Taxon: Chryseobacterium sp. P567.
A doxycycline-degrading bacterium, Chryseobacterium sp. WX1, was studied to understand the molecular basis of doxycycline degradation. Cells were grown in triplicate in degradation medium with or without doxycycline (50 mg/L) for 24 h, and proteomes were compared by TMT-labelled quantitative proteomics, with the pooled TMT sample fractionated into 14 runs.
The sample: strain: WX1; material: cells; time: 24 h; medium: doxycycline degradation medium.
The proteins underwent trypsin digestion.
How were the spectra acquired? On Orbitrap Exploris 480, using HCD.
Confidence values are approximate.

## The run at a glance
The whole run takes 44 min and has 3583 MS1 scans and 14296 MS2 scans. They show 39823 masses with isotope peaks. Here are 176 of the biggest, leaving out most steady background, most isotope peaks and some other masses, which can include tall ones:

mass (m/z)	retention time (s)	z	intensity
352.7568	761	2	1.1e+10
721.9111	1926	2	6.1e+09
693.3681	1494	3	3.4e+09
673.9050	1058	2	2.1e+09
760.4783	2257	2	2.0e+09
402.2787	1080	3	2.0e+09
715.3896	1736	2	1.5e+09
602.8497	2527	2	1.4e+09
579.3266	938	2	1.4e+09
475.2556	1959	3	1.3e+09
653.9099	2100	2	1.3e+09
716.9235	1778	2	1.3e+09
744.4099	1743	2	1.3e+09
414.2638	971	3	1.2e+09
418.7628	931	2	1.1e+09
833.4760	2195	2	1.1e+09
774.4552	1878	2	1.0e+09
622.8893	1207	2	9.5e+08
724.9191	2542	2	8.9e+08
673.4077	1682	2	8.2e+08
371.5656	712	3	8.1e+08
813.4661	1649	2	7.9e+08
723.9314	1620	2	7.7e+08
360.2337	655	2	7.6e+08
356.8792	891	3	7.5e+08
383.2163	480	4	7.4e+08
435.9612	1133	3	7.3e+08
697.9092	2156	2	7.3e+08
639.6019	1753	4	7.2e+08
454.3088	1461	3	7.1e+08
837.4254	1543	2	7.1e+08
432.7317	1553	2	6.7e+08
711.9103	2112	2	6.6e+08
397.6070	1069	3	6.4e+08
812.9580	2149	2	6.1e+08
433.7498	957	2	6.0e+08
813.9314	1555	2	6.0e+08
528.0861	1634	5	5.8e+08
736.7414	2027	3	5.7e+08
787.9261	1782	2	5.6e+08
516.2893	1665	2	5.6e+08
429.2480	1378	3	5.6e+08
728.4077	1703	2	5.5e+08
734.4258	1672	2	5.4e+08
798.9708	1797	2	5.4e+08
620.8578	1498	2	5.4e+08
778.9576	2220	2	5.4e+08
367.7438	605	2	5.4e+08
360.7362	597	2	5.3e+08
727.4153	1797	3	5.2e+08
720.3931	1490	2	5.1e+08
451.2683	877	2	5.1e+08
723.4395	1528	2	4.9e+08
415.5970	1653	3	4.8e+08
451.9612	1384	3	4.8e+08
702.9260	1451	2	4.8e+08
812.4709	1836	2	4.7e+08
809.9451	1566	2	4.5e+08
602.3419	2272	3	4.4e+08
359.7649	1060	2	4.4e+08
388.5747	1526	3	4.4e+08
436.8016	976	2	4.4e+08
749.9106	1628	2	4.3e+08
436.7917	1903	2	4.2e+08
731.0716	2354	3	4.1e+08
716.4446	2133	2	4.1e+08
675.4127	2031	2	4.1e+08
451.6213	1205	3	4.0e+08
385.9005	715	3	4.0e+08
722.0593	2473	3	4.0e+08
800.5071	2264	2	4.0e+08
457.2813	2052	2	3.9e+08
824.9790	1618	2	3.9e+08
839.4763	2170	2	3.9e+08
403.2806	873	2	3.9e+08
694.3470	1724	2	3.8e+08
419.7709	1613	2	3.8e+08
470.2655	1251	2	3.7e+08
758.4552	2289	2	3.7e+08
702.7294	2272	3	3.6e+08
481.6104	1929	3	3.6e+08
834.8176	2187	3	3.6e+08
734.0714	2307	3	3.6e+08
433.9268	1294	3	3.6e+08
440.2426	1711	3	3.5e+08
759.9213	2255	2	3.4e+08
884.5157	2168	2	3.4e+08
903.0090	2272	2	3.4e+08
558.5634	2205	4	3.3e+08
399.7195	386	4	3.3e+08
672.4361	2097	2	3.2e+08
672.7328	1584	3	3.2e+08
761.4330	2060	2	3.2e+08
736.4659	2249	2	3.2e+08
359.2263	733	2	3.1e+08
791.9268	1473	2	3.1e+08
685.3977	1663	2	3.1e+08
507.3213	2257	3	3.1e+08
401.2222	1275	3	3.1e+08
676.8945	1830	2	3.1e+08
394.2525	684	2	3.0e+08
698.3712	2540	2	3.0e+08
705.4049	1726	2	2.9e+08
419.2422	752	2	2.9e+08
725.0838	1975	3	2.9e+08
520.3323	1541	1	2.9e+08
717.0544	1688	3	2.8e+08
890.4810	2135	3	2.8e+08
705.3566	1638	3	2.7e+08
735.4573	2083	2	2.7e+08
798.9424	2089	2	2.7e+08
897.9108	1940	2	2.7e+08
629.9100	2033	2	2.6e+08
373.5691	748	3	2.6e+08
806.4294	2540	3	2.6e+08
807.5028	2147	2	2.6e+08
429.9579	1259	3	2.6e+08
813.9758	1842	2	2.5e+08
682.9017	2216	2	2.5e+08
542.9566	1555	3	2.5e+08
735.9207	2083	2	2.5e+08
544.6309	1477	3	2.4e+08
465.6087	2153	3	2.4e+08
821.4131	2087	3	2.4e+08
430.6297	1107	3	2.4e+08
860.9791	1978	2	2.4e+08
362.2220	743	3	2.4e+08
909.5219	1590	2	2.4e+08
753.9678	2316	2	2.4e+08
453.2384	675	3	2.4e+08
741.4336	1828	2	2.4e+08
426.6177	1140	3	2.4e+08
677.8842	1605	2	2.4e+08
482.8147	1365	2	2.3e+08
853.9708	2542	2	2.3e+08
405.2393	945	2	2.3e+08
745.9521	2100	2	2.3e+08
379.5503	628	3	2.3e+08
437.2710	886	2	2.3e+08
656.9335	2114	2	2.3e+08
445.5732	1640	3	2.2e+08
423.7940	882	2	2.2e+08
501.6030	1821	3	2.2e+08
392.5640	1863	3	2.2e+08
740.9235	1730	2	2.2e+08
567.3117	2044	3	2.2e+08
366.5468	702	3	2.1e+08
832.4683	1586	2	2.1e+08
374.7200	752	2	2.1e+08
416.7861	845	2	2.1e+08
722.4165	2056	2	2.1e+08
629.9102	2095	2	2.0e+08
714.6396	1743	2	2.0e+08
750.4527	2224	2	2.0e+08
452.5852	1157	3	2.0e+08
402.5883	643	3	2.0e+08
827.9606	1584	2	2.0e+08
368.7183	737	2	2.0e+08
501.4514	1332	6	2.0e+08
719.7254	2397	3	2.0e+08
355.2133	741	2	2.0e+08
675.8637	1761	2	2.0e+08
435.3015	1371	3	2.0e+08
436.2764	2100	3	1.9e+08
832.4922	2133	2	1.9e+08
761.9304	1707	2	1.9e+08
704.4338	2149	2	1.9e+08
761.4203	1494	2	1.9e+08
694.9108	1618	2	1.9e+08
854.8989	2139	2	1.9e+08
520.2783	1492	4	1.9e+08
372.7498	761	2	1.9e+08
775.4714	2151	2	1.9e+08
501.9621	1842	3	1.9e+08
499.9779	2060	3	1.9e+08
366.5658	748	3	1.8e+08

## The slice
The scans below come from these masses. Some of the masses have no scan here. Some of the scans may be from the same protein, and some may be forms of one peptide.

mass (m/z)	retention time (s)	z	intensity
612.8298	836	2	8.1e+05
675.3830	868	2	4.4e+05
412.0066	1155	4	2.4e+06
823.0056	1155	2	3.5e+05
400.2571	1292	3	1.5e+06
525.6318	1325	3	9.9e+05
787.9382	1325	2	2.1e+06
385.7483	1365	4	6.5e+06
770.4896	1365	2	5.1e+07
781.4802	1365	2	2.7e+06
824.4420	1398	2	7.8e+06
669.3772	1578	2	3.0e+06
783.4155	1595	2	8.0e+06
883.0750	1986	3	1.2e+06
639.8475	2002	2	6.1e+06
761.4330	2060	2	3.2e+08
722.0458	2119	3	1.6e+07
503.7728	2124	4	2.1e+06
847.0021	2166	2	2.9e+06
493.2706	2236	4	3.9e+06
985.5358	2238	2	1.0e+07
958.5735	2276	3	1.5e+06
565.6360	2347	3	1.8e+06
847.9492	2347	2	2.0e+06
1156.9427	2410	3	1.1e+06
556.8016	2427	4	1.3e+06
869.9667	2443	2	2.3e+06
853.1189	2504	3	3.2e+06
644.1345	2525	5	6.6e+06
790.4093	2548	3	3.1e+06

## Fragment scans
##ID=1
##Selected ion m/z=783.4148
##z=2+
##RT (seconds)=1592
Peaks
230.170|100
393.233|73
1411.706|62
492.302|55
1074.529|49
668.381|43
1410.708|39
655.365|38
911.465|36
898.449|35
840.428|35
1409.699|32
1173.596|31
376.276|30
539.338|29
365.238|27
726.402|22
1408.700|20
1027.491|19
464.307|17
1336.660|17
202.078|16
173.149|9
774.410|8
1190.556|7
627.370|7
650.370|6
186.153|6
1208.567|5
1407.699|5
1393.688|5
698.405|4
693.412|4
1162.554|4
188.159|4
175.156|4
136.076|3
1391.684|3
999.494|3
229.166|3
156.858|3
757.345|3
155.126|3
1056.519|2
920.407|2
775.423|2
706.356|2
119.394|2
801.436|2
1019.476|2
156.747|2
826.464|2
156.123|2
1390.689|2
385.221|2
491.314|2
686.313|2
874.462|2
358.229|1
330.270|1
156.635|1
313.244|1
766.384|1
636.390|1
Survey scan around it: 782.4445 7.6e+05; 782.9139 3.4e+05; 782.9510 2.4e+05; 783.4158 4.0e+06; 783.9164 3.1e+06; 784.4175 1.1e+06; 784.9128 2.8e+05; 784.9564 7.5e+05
Ions assigned: {"136.076": "imm. Y", "230.170": "tag ion", "365.238": "a1", "376.276": "y1", "393.233": "b1", "464.307": "a2", "492.302": "b2", "539.338": "y2", "627.370": "a3", "650.370": "y3-H2O", "655.365": "b3", "668.381": "y3", "698.405": "a4", "726.402": "b4", "766.384": "y4-NH3", "774.410": "prec-H2O^2", "840.428": "y5", "898.449": "b6", "911.465": "y6", "999.494": "a7", "1027.491": "b7", "1056.519": "y7-H2O", "1074.529": "y7", "1162.554": "a8", "1173.596": "y8", "1190.556": "b8"}
Best match: [TMT6plex]-YVYAGDEYK[TMT6plex] [0.99]

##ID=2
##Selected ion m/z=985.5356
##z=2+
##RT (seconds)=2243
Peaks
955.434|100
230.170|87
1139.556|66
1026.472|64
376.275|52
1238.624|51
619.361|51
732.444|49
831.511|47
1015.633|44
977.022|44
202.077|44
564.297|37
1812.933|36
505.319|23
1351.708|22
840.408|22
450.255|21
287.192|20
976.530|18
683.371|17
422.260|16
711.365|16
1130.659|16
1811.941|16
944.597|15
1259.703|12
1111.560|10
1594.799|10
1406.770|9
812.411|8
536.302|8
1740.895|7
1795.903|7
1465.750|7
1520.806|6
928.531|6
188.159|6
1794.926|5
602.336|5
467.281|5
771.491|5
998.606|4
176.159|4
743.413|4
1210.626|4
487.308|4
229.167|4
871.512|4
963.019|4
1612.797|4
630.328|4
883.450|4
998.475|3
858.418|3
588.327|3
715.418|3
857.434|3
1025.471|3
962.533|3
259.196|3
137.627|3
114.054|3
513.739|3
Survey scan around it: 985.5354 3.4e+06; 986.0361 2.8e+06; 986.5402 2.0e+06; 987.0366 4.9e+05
Ions assigned: {"230.170": "tag ion", "259.196": "a1", "287.192": "b1", "376.275": "y1", "422.260": "a2", "450.255": "b2", "487.308": "y2-H2O", "505.319": "y2", "536.302": "a3", "564.297": "b3", "602.336": "y3-NH3", "619.361": "y3", "683.371": "a4", "711.365": "b4", "715.418": "y4-NH3", "732.444": "y4", "812.411": "a5", "831.511": "y5", "840.408": "b5", "944.597": "y6", "955.434": "b6", "976.530": "prec-H2O^2", "977.022": "prec-NH3^2", "998.475": "a7", "998.606": "y7-NH3", "1015.633": "y7", "1026.472": "b7", "1111.560": "a8", "1130.659": "y8", "1139.556": "b8", "1210.626": "a9", "1238.624": "b9", "1259.703": "y9", "1351.708": "b10", "1406.770": "y10", "1465.750": "b11", "1520.806": "y11", "1594.799": "b12"}
Best match: [TMT6plex]-GYNFEDAIVINEK[TMT6plex] [0.99]

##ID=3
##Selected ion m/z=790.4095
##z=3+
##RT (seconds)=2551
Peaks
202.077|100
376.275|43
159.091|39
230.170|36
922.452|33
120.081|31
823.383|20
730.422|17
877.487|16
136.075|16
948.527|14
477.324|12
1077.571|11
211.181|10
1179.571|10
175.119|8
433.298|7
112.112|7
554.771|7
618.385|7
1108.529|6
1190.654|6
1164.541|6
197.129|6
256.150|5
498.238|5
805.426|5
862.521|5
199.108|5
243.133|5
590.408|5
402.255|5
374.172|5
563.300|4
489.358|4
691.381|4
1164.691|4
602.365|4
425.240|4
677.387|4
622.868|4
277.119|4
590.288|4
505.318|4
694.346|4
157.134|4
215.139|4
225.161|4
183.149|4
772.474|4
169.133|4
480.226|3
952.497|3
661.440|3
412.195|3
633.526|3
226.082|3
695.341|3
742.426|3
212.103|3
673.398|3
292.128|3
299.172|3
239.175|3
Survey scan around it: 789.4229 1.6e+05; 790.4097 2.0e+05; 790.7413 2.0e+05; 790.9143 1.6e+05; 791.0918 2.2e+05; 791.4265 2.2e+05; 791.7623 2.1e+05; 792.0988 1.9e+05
Ions assigned: {"120.081": "imm. F", "159.091": "imm. W", "175.119": "y1", "230.170": "tag ion", "563.300": "b3", "602.365": "y5", "673.398": "y6", "694.346": "b4", "730.422": "y7", "823.383": "b5", "877.487": "y8", "922.452": "b6", "948.527": "y9", "1077.571": "y10", "1108.529": "b7", "1179.571": "b8", "1190.654": "y11"}
Best match: [TMT6plex]-FGEMEVWALEAFGASNILR [0.99]

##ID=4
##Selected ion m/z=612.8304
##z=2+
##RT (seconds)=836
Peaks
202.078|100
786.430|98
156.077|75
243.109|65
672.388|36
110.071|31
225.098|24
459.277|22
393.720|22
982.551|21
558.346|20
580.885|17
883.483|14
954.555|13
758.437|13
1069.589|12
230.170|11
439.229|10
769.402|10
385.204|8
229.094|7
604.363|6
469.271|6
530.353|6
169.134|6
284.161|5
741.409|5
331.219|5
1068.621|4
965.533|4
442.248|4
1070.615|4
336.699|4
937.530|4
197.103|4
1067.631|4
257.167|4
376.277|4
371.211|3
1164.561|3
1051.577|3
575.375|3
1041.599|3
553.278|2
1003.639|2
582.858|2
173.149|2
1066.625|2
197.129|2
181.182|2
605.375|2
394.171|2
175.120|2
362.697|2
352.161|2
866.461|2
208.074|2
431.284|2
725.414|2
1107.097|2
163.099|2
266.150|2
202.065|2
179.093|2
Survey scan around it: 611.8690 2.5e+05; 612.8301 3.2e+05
Ions assigned: {"110.071": "imm. H", "156.077": "y1", "169.134": "PV-CO internal", "197.129": "PV internal", "225.098": "y2-H2O", "229.094": "NN internal", "230.170": "tag ion", "243.109": "y2", "266.150": "PVS-H2O internal", "284.161": "PVS internal", "331.219": "b1", "431.284": "a2", "439.229": "y4", "442.248": "b2-NH3", "459.277": "b2", "530.353": "a3", "553.278": "y5", "558.346": "b3", "672.388": "b4", "758.437": "a5", "769.402": "b5-NH3", "786.430": "b5", "866.461": "b6-NH3", "883.483": "b6", "954.555": "a7", "965.533": "b7-NH3", "982.551": "b7", "1051.577": "b8-H2O", "1069.589": "b8"}
Best match: [TMT6plex]-TQVNNPVSH [0.99]

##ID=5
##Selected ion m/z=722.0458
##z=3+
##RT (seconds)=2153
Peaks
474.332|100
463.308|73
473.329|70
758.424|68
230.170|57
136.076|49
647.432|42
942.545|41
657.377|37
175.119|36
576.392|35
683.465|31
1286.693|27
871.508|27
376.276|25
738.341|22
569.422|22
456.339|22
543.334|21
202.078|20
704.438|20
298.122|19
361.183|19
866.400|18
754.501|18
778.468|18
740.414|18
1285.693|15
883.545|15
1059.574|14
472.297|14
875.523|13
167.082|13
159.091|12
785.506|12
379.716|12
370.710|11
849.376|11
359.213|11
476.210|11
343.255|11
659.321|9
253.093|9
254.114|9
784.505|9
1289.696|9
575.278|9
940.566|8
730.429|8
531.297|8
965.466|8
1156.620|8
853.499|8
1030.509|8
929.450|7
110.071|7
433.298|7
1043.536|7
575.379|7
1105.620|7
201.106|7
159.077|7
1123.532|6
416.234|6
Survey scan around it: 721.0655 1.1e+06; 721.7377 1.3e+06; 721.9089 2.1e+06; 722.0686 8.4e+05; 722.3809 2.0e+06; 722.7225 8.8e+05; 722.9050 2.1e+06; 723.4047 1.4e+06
Ions assigned: {"136.076": "imm. Y", "175.119": "y1", "230.170": "tag ion", "343.255": "b1", "361.183": "y3", "456.339": "b2", "476.210": "y4", "569.422": "b3", "575.278": "y5", "683.465": "b4", "738.341": "y6", "754.501": "b5", "849.376": "y7-NH3", "866.400": "y7", "883.545": "b6", "940.566": "b7", "965.466": "y8", "1123.532": "y10"}
Best match: [TMT6plex]-ILINAEGTGTVQYVDADR [0.90]

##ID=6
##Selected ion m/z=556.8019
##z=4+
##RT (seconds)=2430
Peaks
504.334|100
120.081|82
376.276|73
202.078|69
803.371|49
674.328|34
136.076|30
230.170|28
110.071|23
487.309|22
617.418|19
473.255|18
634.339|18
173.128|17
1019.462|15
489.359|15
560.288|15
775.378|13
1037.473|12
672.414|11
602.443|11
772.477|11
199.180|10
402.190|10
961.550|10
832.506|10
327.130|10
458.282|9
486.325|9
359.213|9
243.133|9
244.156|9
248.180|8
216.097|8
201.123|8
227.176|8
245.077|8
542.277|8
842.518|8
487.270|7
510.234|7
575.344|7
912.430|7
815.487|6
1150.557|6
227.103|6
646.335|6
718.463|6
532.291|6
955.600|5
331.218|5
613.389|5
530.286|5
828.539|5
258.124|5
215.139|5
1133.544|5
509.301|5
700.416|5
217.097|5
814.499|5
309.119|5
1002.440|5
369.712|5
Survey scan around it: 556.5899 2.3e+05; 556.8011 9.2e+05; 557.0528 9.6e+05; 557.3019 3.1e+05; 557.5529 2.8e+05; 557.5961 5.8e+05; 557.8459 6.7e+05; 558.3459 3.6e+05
Ions assigned: {"120.081": "imm. F", "173.128": "SI-CO internal", "199.180": "II-CO internal", "201.123": "SI internal", "215.139": "TL internal", "216.097": "NT internal", "227.176": "II internal", "230.170": "tag ion", "243.133": "IQ[Deamidated] internal", "244.156": "y2-NH3^2", "331.218": "a1", "359.213": "b1", "376.276": "y1", "473.255": "b2", "486.325": "y2-H2O", "487.309": "y2-NH3", "504.334": "y2", "532.291": "a3", "542.277": "b3-H2O", "560.288": "b3", "617.418": "y3", "646.335": "a4", "674.328": "b4", "718.463": "y4", "775.378": "a5", "803.371": "b5", "814.499": "y5-H2O", "815.487": "y5-NH3", "832.506": "y5", "961.550": "y6", "1019.462": "b7-H2O", "1037.473": "b7", "1150.557": "b8"}
Best match: [TMT6plex]-ENSNEFSIIQ[Deamidated]NTLQK[TMT6plex] [0.75]; alternatively [TMT6plex]-ENSNEFSIIQN[Deamidated]TLQK[TMT6plex] [0.15]

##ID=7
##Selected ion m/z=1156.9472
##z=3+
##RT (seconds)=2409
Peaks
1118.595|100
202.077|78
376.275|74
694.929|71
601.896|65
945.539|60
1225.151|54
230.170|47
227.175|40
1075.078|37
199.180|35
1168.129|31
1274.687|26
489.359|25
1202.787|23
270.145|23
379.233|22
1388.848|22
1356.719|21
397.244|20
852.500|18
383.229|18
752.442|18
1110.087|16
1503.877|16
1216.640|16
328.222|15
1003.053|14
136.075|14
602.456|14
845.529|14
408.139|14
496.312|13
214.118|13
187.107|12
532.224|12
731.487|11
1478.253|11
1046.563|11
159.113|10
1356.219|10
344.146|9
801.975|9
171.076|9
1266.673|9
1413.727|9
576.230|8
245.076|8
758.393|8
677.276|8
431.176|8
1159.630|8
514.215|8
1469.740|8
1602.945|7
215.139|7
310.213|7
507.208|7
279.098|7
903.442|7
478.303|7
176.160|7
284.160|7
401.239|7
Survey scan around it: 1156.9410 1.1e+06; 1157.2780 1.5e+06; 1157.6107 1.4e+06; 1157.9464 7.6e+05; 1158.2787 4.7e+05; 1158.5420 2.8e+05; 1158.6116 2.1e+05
Ions assigned: {"136.075": "imm. Y", "159.113": "SV-CO internal", "187.107": "SV internal", "199.180": "a2", "214.118": "VN internal", "215.139": "LT internal", "227.175": "b2", "230.170": "tag ion", "245.076": "ED internal", "279.098": "DY internal", "310.213": "b3-H2O", "328.222": "b3", "344.146": "VED internal", "376.275": "y1", "397.244": "b4-H2O", "401.239": "LTSV internal", "408.139": "EDY internal", "431.176": "SVED internal", "489.359": "y2", "496.312": "b5-H2O", "507.208": "VEDY internal", "601.896": "y6^2", "694.929": "y8^2", "731.487": "y4", "752.442": "y9^2", "758.393": "b7", "801.975": "y10^2", "845.529": "y5", "852.500": "y11^2", "903.442": "b8-H2O", "945.539": "y12^2", "1003.053": "y13^2", "1046.563": "y14^2", "1075.078": "y15^2", "1110.087": "y16-NH3^2", "1118.595": "y16^2", "1168.129": "y17^2", "1202.787": "y6", "1216.640": "y18-NH3^2", "1225.151": "y18^2", "1274.687": "y19^2", "1356.219": "y20^2", "1356.719": "y20^2 M+1", "1388.848": "y8", "1413.727": "y21^2", "1469.740": "y22-NH3^2", "1478.253": "y22^2", "1503.877": "y9", "1602.945": "y10"}
Best match: LLTSVEDYVNVSGSDWTVDADK[TMT6plex]NELIK[TMT6plex] [0.99]

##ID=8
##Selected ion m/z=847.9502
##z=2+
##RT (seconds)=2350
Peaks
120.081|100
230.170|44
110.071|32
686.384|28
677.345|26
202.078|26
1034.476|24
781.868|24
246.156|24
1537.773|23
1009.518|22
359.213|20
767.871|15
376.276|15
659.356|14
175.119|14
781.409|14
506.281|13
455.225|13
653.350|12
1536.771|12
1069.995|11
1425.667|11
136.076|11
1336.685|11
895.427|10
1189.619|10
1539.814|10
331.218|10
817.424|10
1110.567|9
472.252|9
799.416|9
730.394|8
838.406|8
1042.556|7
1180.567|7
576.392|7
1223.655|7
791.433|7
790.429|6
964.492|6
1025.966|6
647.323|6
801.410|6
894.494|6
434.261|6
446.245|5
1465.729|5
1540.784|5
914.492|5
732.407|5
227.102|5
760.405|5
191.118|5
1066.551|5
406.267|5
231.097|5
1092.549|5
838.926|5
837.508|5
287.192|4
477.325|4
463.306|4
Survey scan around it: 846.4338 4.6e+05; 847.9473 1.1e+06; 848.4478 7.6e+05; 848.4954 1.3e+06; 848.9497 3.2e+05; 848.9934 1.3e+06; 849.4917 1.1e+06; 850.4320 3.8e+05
Ions assigned: {"120.081": "imm. F", "175.119": "y1", "227.102": "PE internal", "230.170": "tag ion", "246.156": "y2", "331.218": "a1", "359.213": "b1", "455.225": "y4-NH3", "472.252": "y4", "506.281": "b2", "653.350": "b3", "686.384": "y6", "781.409": "b4", "801.410": "y7", "894.494": "b5", "914.492": "y8", "1009.518": "b6", "1042.556": "y9", "1092.549": "b7-H2O", "1110.567": "b7", "1189.619": "y10", "1223.655": "b8", "1336.685": "y11"}
Best match: [TMT6plex]-EFFQLDTLPEAR [0.99]

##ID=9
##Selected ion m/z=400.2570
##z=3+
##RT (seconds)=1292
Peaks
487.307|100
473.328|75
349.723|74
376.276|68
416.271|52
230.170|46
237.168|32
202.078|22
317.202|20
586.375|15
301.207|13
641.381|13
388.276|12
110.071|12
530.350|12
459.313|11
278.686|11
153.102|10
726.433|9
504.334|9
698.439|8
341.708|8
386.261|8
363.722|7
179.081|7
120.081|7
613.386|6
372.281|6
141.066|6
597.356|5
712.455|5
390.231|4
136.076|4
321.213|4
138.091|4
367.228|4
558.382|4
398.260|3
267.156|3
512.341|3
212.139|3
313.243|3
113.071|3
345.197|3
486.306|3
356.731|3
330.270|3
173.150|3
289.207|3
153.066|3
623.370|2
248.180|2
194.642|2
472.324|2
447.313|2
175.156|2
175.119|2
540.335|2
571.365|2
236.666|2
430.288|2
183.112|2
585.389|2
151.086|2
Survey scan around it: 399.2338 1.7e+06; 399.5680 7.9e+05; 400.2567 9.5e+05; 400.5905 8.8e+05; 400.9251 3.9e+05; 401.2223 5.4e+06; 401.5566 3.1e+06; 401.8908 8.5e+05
Ions assigned: {"113.071": "T[Dehydrated]G-CO internal", "141.066": "T[Dehydrated]G internal", "183.112": "VT[Dehydrated] internal", "230.170": "tag ion", "237.168": "y2^2", "289.207": "a1", "317.202": "b1", "356.731": "y5^2", "376.276": "y1", "388.276": "a2", "398.260": "b2-H2O", "416.271": "b2", "459.313": "a3", "473.328": "y2", "487.307": "b3", "512.341": "y3-H2O", "530.350": "y3", "558.382": "a4", "586.375": "b4", "613.386": "y4", "698.439": "a6", "712.455": "y5", "726.433": "b6"}
Best match: [TMT6plex]-SVAVT[Dehydrated]GPK[TMT6plex] [0.90]

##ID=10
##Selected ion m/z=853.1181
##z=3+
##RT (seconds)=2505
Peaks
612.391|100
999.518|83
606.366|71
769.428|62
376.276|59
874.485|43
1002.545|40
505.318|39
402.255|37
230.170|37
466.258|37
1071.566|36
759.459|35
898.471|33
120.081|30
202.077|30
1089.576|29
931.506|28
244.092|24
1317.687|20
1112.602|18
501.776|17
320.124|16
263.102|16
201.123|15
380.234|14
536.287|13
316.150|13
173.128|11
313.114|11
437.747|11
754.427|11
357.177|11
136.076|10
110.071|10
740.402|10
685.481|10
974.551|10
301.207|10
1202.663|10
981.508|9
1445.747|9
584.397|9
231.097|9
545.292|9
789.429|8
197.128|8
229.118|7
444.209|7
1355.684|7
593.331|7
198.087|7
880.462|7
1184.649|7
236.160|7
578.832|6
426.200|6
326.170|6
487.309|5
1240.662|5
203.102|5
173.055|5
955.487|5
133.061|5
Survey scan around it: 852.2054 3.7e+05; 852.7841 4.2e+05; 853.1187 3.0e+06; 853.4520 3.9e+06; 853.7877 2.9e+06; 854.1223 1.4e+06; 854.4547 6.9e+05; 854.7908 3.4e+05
Ions assigned: {"120.081": "imm. F", "136.076": "imm. Y", "173.055": "DG internal", "173.128": "SL-CO internal", "201.123": "SL internal", "203.102": "TE-CO internal", "229.118": "LD internal", "230.170": "tag ion", "231.097": "TE internal", "244.092": "DQ internal", "263.102": "FD internal", "301.207": "b1", "316.150": "SLD internal", "320.124": "FDG internal", "357.177": "LDQ internal", "376.276": "y1", "402.255": "b2", "444.209": "SLDQ internal", "487.309": "y2-H2O", "505.318": "y2", "584.397": "a4", "606.366": "y3", "612.391": "b4", "759.459": "b5", "769.428": "y4", "874.485": "b6", "880.462": "y5-H2O", "898.471": "y5", "931.506": "b7", "974.551": "a8", "981.508": "y6-H2O", "999.518": "y6", "1002.545": "b8", "1071.566": "b9-H2O", "1089.576": "b9", "1112.602": "y7", "1184.649": "b10-H2O", "1202.663": "b10", "1240.662": "y8", "1317.687": "b11", "1355.684": "y9", "1445.747": "b12"}
Best match: [TMT6plex]-ATPIFDGASLDQITEYTEK[TMT6plex] [0.99]

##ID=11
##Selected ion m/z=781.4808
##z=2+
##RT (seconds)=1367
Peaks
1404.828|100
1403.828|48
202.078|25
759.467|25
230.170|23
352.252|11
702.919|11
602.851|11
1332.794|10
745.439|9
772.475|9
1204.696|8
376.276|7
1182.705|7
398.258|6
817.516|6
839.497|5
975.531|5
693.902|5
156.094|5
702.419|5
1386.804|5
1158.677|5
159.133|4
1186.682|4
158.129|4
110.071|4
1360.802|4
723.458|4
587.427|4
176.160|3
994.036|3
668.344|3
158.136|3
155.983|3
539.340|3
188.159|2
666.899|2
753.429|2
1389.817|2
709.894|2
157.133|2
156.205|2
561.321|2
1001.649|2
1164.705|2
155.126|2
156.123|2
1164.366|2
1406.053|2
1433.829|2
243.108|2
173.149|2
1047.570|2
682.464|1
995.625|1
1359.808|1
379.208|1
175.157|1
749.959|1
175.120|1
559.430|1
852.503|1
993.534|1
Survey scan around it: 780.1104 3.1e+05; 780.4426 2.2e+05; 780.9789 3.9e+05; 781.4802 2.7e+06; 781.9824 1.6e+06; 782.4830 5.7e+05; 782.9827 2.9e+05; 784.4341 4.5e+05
Ions assigned: {"230.170": "tag ion", "376.276": "y1", "539.340": "y2", "559.430": "a1", "587.427": "b1", "723.458": "y4", "772.475": "prec-H2O^2", "839.497": "b3", "975.531": "y6", "1186.682": "b6"}
Best match: [TMT6plex]-K[TMT6plex]TEALYK[TMT6plex], carrying a sodium ion in place of a proton (+21.982 Da) at an undetermined site [0.40]

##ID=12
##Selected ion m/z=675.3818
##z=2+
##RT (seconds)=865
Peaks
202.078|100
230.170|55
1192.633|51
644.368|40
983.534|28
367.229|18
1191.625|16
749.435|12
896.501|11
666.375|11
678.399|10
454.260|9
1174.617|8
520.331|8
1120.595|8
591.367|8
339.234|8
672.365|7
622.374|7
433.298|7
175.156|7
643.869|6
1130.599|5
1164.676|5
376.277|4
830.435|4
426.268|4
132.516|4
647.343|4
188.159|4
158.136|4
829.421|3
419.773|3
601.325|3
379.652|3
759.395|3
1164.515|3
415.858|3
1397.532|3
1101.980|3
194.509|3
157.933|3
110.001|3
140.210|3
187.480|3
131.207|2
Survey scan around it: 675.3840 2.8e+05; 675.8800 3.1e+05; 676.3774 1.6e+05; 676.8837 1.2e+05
Ions assigned: {"230.170": "tag ion", "339.234": "a1", "367.229": "b1", "376.277": "y1", "426.268": "a2", "433.298": "y2", "454.260": "b2", "520.331": "y3", "591.367": "y4", "601.325": "b3", "644.368": "a4", "666.375": "prec-H2O^2", "672.365": "b4", "678.399": "y5", "749.435": "y6", "759.395": "b5", "830.435": "b6", "896.501": "y7", "983.534": "y8"}
Best match: [TMT6plex]-HSFASASGK[TMT6plex] [0.99]

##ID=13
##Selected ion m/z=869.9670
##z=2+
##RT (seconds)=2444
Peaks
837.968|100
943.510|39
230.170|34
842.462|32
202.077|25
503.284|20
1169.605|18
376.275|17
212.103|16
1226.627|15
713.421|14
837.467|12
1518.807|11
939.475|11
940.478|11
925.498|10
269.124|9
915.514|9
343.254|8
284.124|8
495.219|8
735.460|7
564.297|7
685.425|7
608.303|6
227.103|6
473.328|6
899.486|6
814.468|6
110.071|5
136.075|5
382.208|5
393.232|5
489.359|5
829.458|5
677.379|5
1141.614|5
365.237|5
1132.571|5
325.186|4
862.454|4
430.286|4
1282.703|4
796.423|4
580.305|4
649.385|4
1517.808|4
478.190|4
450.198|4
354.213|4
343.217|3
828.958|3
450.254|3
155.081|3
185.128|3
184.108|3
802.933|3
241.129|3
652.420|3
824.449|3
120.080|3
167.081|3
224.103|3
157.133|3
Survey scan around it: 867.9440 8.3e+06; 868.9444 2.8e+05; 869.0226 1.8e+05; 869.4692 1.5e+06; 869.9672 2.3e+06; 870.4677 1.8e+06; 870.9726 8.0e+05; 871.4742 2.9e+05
Ions assigned: {"230.170": "tag ion", "269.124": "GPN internal", "284.124": "PEG internal", "325.186": "PNI internal", "343.254": "b1", "382.208": "GPNI internal", "495.219": "PEGPN internal", "503.284": "b2", "608.303": "PEGPNI internal", "685.425": "a4", "713.421": "b4", "796.423": "y8", "814.468": "a5", "824.449": "b5-H2O", "842.462": "b5", "915.514": "a6", "925.498": "b6-H2O", "943.510": "b6", "1141.614": "a8", "1169.605": "b8", "1226.627": "b9"}
Best match: [TMT6plex]-IC[Carbamidomethyl]PIETPEGPNIGL [0.99]

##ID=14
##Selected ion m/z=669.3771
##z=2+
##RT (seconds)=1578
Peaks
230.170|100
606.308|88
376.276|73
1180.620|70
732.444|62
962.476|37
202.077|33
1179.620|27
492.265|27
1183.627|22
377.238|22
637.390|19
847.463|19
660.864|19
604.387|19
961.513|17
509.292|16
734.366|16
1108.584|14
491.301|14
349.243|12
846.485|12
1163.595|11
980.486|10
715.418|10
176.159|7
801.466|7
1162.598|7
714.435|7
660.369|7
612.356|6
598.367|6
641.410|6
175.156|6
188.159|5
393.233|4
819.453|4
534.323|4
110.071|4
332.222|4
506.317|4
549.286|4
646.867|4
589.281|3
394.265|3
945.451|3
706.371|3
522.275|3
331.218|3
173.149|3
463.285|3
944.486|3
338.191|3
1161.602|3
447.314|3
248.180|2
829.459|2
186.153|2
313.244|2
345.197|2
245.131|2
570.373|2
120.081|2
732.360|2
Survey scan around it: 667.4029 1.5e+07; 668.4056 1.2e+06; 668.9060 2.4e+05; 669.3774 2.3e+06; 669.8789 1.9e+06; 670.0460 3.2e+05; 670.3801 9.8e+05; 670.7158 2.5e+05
Ions assigned: {"120.081": "imm. F", "230.170": "tag ion", "349.243": "a1", "376.276": "y1", "377.238": "b1", "491.301": "y2", "492.265": "b2", "589.281": "b3-NH3", "604.387": "y3", "606.308": "b3", "660.369": "prec-H2O^2", "660.864": "prec-NH3^2", "706.371": "a4", "714.435": "y4-H2O", "715.418": "y4-NH3", "732.444": "y4", "734.366": "b4", "829.459": "y5-NH3", "846.485": "y5", "945.451": "b6-NH3", "961.513": "y6", "962.476": "b6"}
Best match: [TMT6plex]-FN[Deamidated]NQLDK[TMT6plex] [0.98]

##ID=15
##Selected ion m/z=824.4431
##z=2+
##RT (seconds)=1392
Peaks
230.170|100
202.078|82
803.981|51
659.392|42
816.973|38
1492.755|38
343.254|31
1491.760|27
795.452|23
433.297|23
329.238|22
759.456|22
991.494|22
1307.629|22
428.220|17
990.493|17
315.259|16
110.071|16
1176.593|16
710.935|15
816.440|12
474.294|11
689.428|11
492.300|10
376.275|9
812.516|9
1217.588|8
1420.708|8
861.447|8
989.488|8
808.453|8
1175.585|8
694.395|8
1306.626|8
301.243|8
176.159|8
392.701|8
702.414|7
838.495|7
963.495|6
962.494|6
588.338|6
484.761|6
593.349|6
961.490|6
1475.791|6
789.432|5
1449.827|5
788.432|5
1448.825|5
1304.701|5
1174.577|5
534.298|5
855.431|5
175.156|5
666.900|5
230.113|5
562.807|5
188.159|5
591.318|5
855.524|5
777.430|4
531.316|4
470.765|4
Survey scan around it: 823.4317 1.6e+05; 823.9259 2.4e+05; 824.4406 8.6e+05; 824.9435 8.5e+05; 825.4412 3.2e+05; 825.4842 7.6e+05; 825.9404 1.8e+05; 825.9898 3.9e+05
Ions assigned: {"230.170": "tag ion", "315.259": "a1", "343.254": "b1", "376.275": "y1", "433.297": "y2", "474.294": "b2", "531.316": "b3", "588.338": "b4", "659.392": "y4", "788.432": "y5", "961.490": "a8", "962.494": "a8 M+1", "963.495": "a8 M+2", "989.488": "b8"}
Best match: [TMT6plex]-LMGGGSQEPEGK[TMT6plex] [0.99]

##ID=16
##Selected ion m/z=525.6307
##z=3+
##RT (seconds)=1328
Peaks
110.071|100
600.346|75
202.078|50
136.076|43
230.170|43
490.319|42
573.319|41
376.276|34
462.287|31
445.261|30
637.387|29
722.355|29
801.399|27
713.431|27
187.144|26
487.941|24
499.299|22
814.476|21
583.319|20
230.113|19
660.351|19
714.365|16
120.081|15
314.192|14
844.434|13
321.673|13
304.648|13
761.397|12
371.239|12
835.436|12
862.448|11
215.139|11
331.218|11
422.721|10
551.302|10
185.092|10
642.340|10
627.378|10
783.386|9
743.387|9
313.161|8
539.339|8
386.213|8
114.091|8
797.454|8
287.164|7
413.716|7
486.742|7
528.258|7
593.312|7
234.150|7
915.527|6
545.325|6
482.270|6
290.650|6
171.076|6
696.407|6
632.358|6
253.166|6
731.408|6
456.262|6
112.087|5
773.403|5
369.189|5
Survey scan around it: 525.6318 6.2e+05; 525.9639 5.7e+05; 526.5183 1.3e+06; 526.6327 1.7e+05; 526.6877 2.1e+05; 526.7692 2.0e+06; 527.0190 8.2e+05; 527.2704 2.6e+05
Ions assigned: {"112.087": "imm. R-NH3", "230.113": "y2", "230.170": "tag ion", "331.218": "b1", "369.189": "y3-NH3", "371.239": "TLR internal", "386.213": "y3", "445.261": "b2", "482.270": "y4-NH3", "499.299": "y4", "545.325": "a3", "573.319": "b3", "583.319": "y5-NH3", "600.346": "y5", "632.358": "a4", "642.340": "b4-H2O", "660.351": "b4", "696.407": "y6-NH3", "713.431": "y6", "743.387": "b5-H2O", "761.397": "b5", "797.454": "y7-NH3", "814.476": "y7", "844.434": "b6-H2O", "862.448": "b6", "915.527": "y8"}
Best match: [TMT6plex]-TNQSTTITLRPN [0.90]

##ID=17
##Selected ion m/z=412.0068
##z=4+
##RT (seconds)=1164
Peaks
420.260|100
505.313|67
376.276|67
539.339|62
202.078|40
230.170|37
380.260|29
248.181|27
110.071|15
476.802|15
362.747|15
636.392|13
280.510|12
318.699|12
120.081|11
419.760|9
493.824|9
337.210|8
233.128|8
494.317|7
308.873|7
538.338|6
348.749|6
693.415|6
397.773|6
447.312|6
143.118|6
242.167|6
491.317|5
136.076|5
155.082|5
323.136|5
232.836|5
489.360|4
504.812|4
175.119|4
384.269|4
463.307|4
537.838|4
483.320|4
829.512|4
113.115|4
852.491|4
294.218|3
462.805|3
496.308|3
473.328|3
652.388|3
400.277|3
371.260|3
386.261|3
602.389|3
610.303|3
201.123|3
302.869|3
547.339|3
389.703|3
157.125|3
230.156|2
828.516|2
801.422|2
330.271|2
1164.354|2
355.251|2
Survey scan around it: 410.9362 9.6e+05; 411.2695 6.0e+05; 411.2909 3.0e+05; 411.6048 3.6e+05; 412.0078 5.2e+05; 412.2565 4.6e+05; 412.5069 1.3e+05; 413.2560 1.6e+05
Ions assigned: {"110.071": "imm. H", "136.076": "imm. Y", "155.082": "GP internal", "230.170": "tag ion", "242.167": "b2^3", "280.510": "b3^3", "294.218": "b1^2", "318.699": "y3^2", "337.210": "b5^3", "362.747": "b2^2", "376.276": "y1", "420.260": "b3^2", "476.802": "b4^2", "496.308": "b5-H2O^2", "505.313": "b5^2", "539.339": "y2", "636.392": "y3", "693.415": "y4"}
Best match: [TMT6plex]-K[TMT6plex]HDLGPYK[TMT6plex] [0.95]

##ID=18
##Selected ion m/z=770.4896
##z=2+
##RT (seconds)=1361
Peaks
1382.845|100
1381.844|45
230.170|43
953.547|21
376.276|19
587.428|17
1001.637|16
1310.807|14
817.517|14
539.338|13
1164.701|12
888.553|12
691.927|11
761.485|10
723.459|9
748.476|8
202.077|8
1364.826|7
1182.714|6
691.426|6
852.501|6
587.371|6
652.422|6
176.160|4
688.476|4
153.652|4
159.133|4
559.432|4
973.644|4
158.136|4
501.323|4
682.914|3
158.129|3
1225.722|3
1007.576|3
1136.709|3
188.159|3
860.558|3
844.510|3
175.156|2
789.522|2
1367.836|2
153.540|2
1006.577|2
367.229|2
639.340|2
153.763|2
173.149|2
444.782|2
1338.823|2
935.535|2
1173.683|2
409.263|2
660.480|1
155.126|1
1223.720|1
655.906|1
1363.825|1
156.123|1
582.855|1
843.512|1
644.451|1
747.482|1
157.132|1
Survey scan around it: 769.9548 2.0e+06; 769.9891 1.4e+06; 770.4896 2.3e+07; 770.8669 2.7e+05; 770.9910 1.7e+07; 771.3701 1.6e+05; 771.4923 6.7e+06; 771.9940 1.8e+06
Ions assigned: {"230.170": "tag ion", "376.276": "y1", "444.782": "b4^2", "501.323": "b5^2", "539.338": "y2", "559.432": "a1", "582.855": "b6^2", "587.428": "b1", "652.422": "y3", "660.480": "a2", "688.476": "b2", "723.459": "y4", "761.485": "prec-H2O^2", "789.522": "a3", "817.517": "b3", "852.501": "y5", "860.558": "a4", "888.553": "b4", "935.535": "y6-H2O", "953.547": "y6", "973.644": "a5", "1001.637": "b5", "1136.709": "a6", "1164.701": "b6"}
Best match: [TMT6plex]-K[TMT6plex]TEALYK[TMT6plex] [0.99]

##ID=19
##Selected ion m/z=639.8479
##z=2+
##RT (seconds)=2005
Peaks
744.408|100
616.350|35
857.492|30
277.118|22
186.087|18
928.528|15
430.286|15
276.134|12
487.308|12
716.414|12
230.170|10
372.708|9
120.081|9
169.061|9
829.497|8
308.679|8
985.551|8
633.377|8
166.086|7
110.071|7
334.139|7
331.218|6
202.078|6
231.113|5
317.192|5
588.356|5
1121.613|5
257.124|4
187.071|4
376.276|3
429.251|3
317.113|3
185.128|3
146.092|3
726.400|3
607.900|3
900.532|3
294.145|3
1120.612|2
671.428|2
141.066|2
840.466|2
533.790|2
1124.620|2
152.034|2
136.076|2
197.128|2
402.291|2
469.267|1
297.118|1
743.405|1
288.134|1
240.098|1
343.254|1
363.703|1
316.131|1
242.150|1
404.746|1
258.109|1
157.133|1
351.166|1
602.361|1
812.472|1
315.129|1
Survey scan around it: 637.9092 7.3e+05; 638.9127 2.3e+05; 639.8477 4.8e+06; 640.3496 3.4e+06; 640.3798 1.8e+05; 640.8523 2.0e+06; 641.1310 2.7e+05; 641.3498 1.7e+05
Ions assigned: {"120.081": "imm. F", "157.133": "LA-CO internal", "166.086": "y1", "169.061": "GE-H2O internal", "185.128": "LA internal", "186.087": "GQ internal", "187.071": "GE internal", "230.170": "tag ion", "240.098": "EQ-H2O internal", "242.150": "QL internal", "257.124": "AGQ internal", "258.109": "EQ internal", "276.134": "y2-H2O", "277.118": "y2-NH3", "294.145": "y2", "297.118": "GEQ-H2O internal", "315.129": "GEQ internal", "331.218": "b1", "334.139": "y3-NH3", "351.166": "y3", "402.291": "a2", "430.286": "b2", "487.308": "b3", "588.356": "a4", "616.350": "b4", "716.414": "a5", "726.400": "b5-H2O", "744.408": "b5", "829.497": "a6", "840.466": "b6-NH3", "857.492": "b6", "900.532": "a7", "928.528": "b7", "985.551": "b8"}
Best match: [TMT6plex]-TVGEQLAGQF [0.99]

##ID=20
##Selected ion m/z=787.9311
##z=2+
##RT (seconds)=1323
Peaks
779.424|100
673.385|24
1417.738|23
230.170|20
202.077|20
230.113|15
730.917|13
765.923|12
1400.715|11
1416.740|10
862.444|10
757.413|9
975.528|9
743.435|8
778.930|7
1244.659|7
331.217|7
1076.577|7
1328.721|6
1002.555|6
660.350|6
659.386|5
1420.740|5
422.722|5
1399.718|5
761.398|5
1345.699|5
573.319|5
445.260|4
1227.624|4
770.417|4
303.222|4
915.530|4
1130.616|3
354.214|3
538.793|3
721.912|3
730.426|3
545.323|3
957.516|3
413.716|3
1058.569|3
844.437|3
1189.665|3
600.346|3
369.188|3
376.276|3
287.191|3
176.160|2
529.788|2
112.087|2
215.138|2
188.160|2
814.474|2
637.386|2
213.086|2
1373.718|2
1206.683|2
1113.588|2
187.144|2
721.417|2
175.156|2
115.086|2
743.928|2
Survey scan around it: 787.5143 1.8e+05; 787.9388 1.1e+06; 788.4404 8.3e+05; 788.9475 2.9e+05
Same neutral mass as scan 16, in a different charge state and at about the same time. Shared peaks include that scan's b3, b4, b5, b6, y2, y5, y7 and y8.
Ions assigned: {"112.087": "imm. R-NH3", "187.144": "TI-CO internal", "213.086": "y2-NH3", "215.138": "TI internal", "230.113": "y2", "230.170": "tag ion", "303.222": "a1", "331.217": "b1", "369.188": "y3-NH3", "445.260": "b2", "545.323": "a3", "573.319": "b3", "600.346": "y5", "660.350": "b4", "673.385": "b10^2", "721.912": "b11^2", "761.398": "b5", "778.930": "prec-H2O^2", "779.424": "prec-NH3^2", "814.474": "y7", "844.437": "b6-H2O", "862.444": "b6", "915.530": "y8", "957.516": "b7-H2O", "975.528": "b7", "1002.555": "y9", "1058.569": "b8-H2O", "1076.577": "b8", "1113.588": "y10-NH3", "1130.616": "y10", "1189.665": "b9", "1227.624": "y11-NH3", "1244.659": "y11"}
Best match: [TMT6plex]-TNQSTTITLRPN [0.90]

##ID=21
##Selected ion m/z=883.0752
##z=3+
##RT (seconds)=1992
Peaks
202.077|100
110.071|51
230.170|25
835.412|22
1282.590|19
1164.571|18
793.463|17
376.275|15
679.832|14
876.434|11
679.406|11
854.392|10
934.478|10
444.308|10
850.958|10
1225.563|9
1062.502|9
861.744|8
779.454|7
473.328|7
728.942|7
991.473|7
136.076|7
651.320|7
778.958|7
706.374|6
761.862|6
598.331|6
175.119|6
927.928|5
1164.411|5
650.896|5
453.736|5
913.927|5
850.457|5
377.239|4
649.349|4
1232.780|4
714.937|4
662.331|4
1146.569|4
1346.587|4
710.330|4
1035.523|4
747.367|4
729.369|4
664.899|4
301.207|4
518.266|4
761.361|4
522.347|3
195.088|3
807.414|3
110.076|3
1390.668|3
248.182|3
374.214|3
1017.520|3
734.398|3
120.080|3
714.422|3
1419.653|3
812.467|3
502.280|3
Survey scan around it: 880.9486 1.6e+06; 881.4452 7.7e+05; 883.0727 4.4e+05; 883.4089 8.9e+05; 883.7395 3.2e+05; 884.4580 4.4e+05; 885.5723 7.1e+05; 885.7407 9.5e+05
Ions assigned: {"110.071": "imm. H", "120.080": "imm. F", "136.076": "imm. Y", "175.119": "y1", "230.170": "tag ion", "301.207": "b1", "502.280": "b3", "598.331": "y6-CH4SO", "649.349": "b4", "651.320": "b10^2", "662.331": "y6", "679.832": "b11^2", "706.374": "b5", "729.369": "y7-CH4SO", "761.361": "b12^2", "761.862": "b12^2 M+1", "807.414": "a6", "835.412": "b6", "854.392": "b14^2", "861.744": "prec-CH4SO^3", "876.434": "y8-CH4SO", "927.928": "b15^2", "934.478": "b7", "1017.520": "b8-H2O", "1035.523": "b8", "1062.502": "y10-CH4SO", "1146.569": "b9-H2O", "1164.571": "b9", "1225.563": "y11-CH4SO", "1282.590": "y12-CH4SO", "1346.587": "y12", "1419.653": "y13-CH4SO"}
Best match: [TMT6plex]-ASNFGEVTEHGYADFMPTM[Oxidation]AAR [0.90]; alternatively [TMT6plex]-ASNFGEVTEHGYADFM[Oxidation]PTMAAR [0.05]
The site of the modification is ambiguous.

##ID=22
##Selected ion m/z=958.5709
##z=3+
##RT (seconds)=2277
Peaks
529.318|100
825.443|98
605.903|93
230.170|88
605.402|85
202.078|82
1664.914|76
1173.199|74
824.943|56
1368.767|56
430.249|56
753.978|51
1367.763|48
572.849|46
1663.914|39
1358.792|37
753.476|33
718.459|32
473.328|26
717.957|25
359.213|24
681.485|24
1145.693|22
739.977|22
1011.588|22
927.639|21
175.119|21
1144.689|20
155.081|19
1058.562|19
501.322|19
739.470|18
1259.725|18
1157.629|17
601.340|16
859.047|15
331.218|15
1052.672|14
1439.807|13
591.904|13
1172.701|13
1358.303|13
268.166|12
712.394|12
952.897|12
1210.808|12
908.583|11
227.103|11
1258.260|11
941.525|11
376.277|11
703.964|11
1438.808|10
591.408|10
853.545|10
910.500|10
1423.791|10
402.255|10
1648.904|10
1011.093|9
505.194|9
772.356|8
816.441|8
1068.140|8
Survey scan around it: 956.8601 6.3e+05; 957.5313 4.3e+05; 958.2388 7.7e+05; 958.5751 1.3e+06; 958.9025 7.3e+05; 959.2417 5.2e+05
Ions assigned: {"175.119": "y1", "230.170": "tag ion", "268.166": "AVP internal", "331.218": "a1", "359.213": "b1", "402.255": "a2", "430.249": "b2", "501.322": "a3", "529.318": "b3", "601.340": "y5", "605.402": "b7^2", "605.903": "b7^2 M+1", "681.485": "PLLK[TMT6plex] internal", "717.957": "b9^2", "718.459": "b9^2 M+1", "753.476": "b10^2", "753.978": "b10^2 M+1", "1011.093": "y17^2", "1011.588": "y17^2 M+1", "1058.562": "y10", "1157.629": "y11", "1172.701": "y20^2", "1173.199": "y20^2 M+1", "1367.763": "y13", "1368.767": "y13 M+1", "1438.808": "y14", "1439.807": "y14 M+1", "1663.914": "y16", "1664.914": "y16 M+1"}
Best match: [TMT6plex]-Q[Deamidated]AVPLLK[TMT6plex]PQAPIVGTGLEQQVAR isolated at M+1 [0.70]; alternatively [TMT6plex]-Q[Deamidated]AVPLLK[TMT6plex]PQ[Deamidated]APIVGTGLEQQVAR [0.20]
The extra dalton could be deamidation or an isotope peak.

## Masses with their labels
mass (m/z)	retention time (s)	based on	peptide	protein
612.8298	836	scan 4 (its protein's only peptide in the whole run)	[TMT6plex]-TQVNNPVSH	Bifunctional NAD pyrophosphatase/5'-nucleotidase (A0AAD1DWF5) (rests on one peptide)
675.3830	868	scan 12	[TMT6plex]-HSFASASGK[TMT6plex]	MBL fold metallo-hydrolase (A0ABN7CHX4)
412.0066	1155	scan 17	[TMT6plex]-K[TMT6plex]HDLGPYK[TMT6plex]	Glycoside hydrolase family 125 protein (A0A411DRD1)
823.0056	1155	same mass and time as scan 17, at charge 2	[TMT6plex]-K[TMT6plex]HDLGPYK[TMT6plex]	Glycoside hydrolase family 125 protein (A0A411DRD1)
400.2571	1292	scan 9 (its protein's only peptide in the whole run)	[TMT6plex]-SVAVT[Dehydrated]GPK[TMT6plex]	C-type cytochrome (A0A411DP32) (rests on one peptide)
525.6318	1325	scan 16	[TMT6plex]-TNQSTTITLRPN	rpoB
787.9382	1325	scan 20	[TMT6plex]-TNQSTTITLRPN	rpoB
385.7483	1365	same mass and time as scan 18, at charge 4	[TMT6plex]-K[TMT6plex]TEALYK[TMT6plex]	rpoB
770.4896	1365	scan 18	[TMT6plex]-K[TMT6plex]TEALYK[TMT6plex]	rpoB
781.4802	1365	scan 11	[TMT6plex]-K[TMT6plex]TEALYK[TMT6plex] with a sodium ion in place of a proton (+21.982 Da) (unlocalised) (only a guess)	rpoB, if the peptide is right
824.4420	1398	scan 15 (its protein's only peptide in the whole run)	[TMT6plex]-LMGGGSQEPEGK[TMT6plex]	YfhO family protein (A0A411DJ04) (rests on one peptide)
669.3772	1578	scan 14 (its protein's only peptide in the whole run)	[TMT6plex]-FN[Deamidated]NQLDK[TMT6plex]	DUF4294 domain-containing protein (A0A411DTA9) (rests on one peptide)
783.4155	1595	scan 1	[TMT6plex]-YVYAGDEYK[TMT6plex]	Uncharacterized protein (A0A411DQ12)
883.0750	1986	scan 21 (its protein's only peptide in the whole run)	[TMT6plex]-ASNFGEVTEHGYADFMPTM[Oxidation]AAR (site uncertain)	Ketoacyl-ACP synthase III (A0A411DLU5) (rests on one peptide)
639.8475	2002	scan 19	[TMT6plex]-TVGEQLAGQF	rpoB
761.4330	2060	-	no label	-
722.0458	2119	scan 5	[TMT6plex]-ILINAEGTGTVQYVDADR	rpoB
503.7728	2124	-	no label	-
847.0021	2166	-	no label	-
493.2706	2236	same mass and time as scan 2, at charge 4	[TMT6plex]-GYNFEDAIVINEK[TMT6plex]	rpoB
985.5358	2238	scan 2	[TMT6plex]-GYNFEDAIVINEK[TMT6plex]	rpoB
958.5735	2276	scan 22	[TMT6plex]-Q[Deamidated]AVPLLK[TMT6plex]PQAPIVGTGLEQQVAR isolated at M+1 (uncertain)	rpoB
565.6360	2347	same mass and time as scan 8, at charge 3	[TMT6plex]-EFFQLDTLPEAR	rpoB
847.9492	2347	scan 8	[TMT6plex]-EFFQLDTLPEAR	rpoB
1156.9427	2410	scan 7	LLTSVEDYVNVSGSDWTVDADK[TMT6plex]NELIK[TMT6plex]	rpoB
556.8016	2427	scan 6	[TMT6plex]-ENSNEFSIIQ[Deamidated]NTLQK[TMT6plex] (uncertain)	rpoB
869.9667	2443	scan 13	[TMT6plex]-IC[Carbamidomethyl]PIETPEGPNIGL	rpoB
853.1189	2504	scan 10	[TMT6plex]-ATPIFDGASLDQITEYTEK[TMT6plex]	a variant or close relative of rpoB
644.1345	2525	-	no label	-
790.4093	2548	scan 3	[TMT6plex]-FGEMEVWALEAFGASNILR	rpoB

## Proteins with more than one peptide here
- Scans 2, 3, 5, 6, 7, 8, 10, 13, 16, 18, 19, 20 and 22: 12 peptides of DNA-directed RNA polymerase subunit beta (rpoB, A0A411DI75, Chryseobacterium indologenes) or of its close relatives. Scan 11 may belong here too.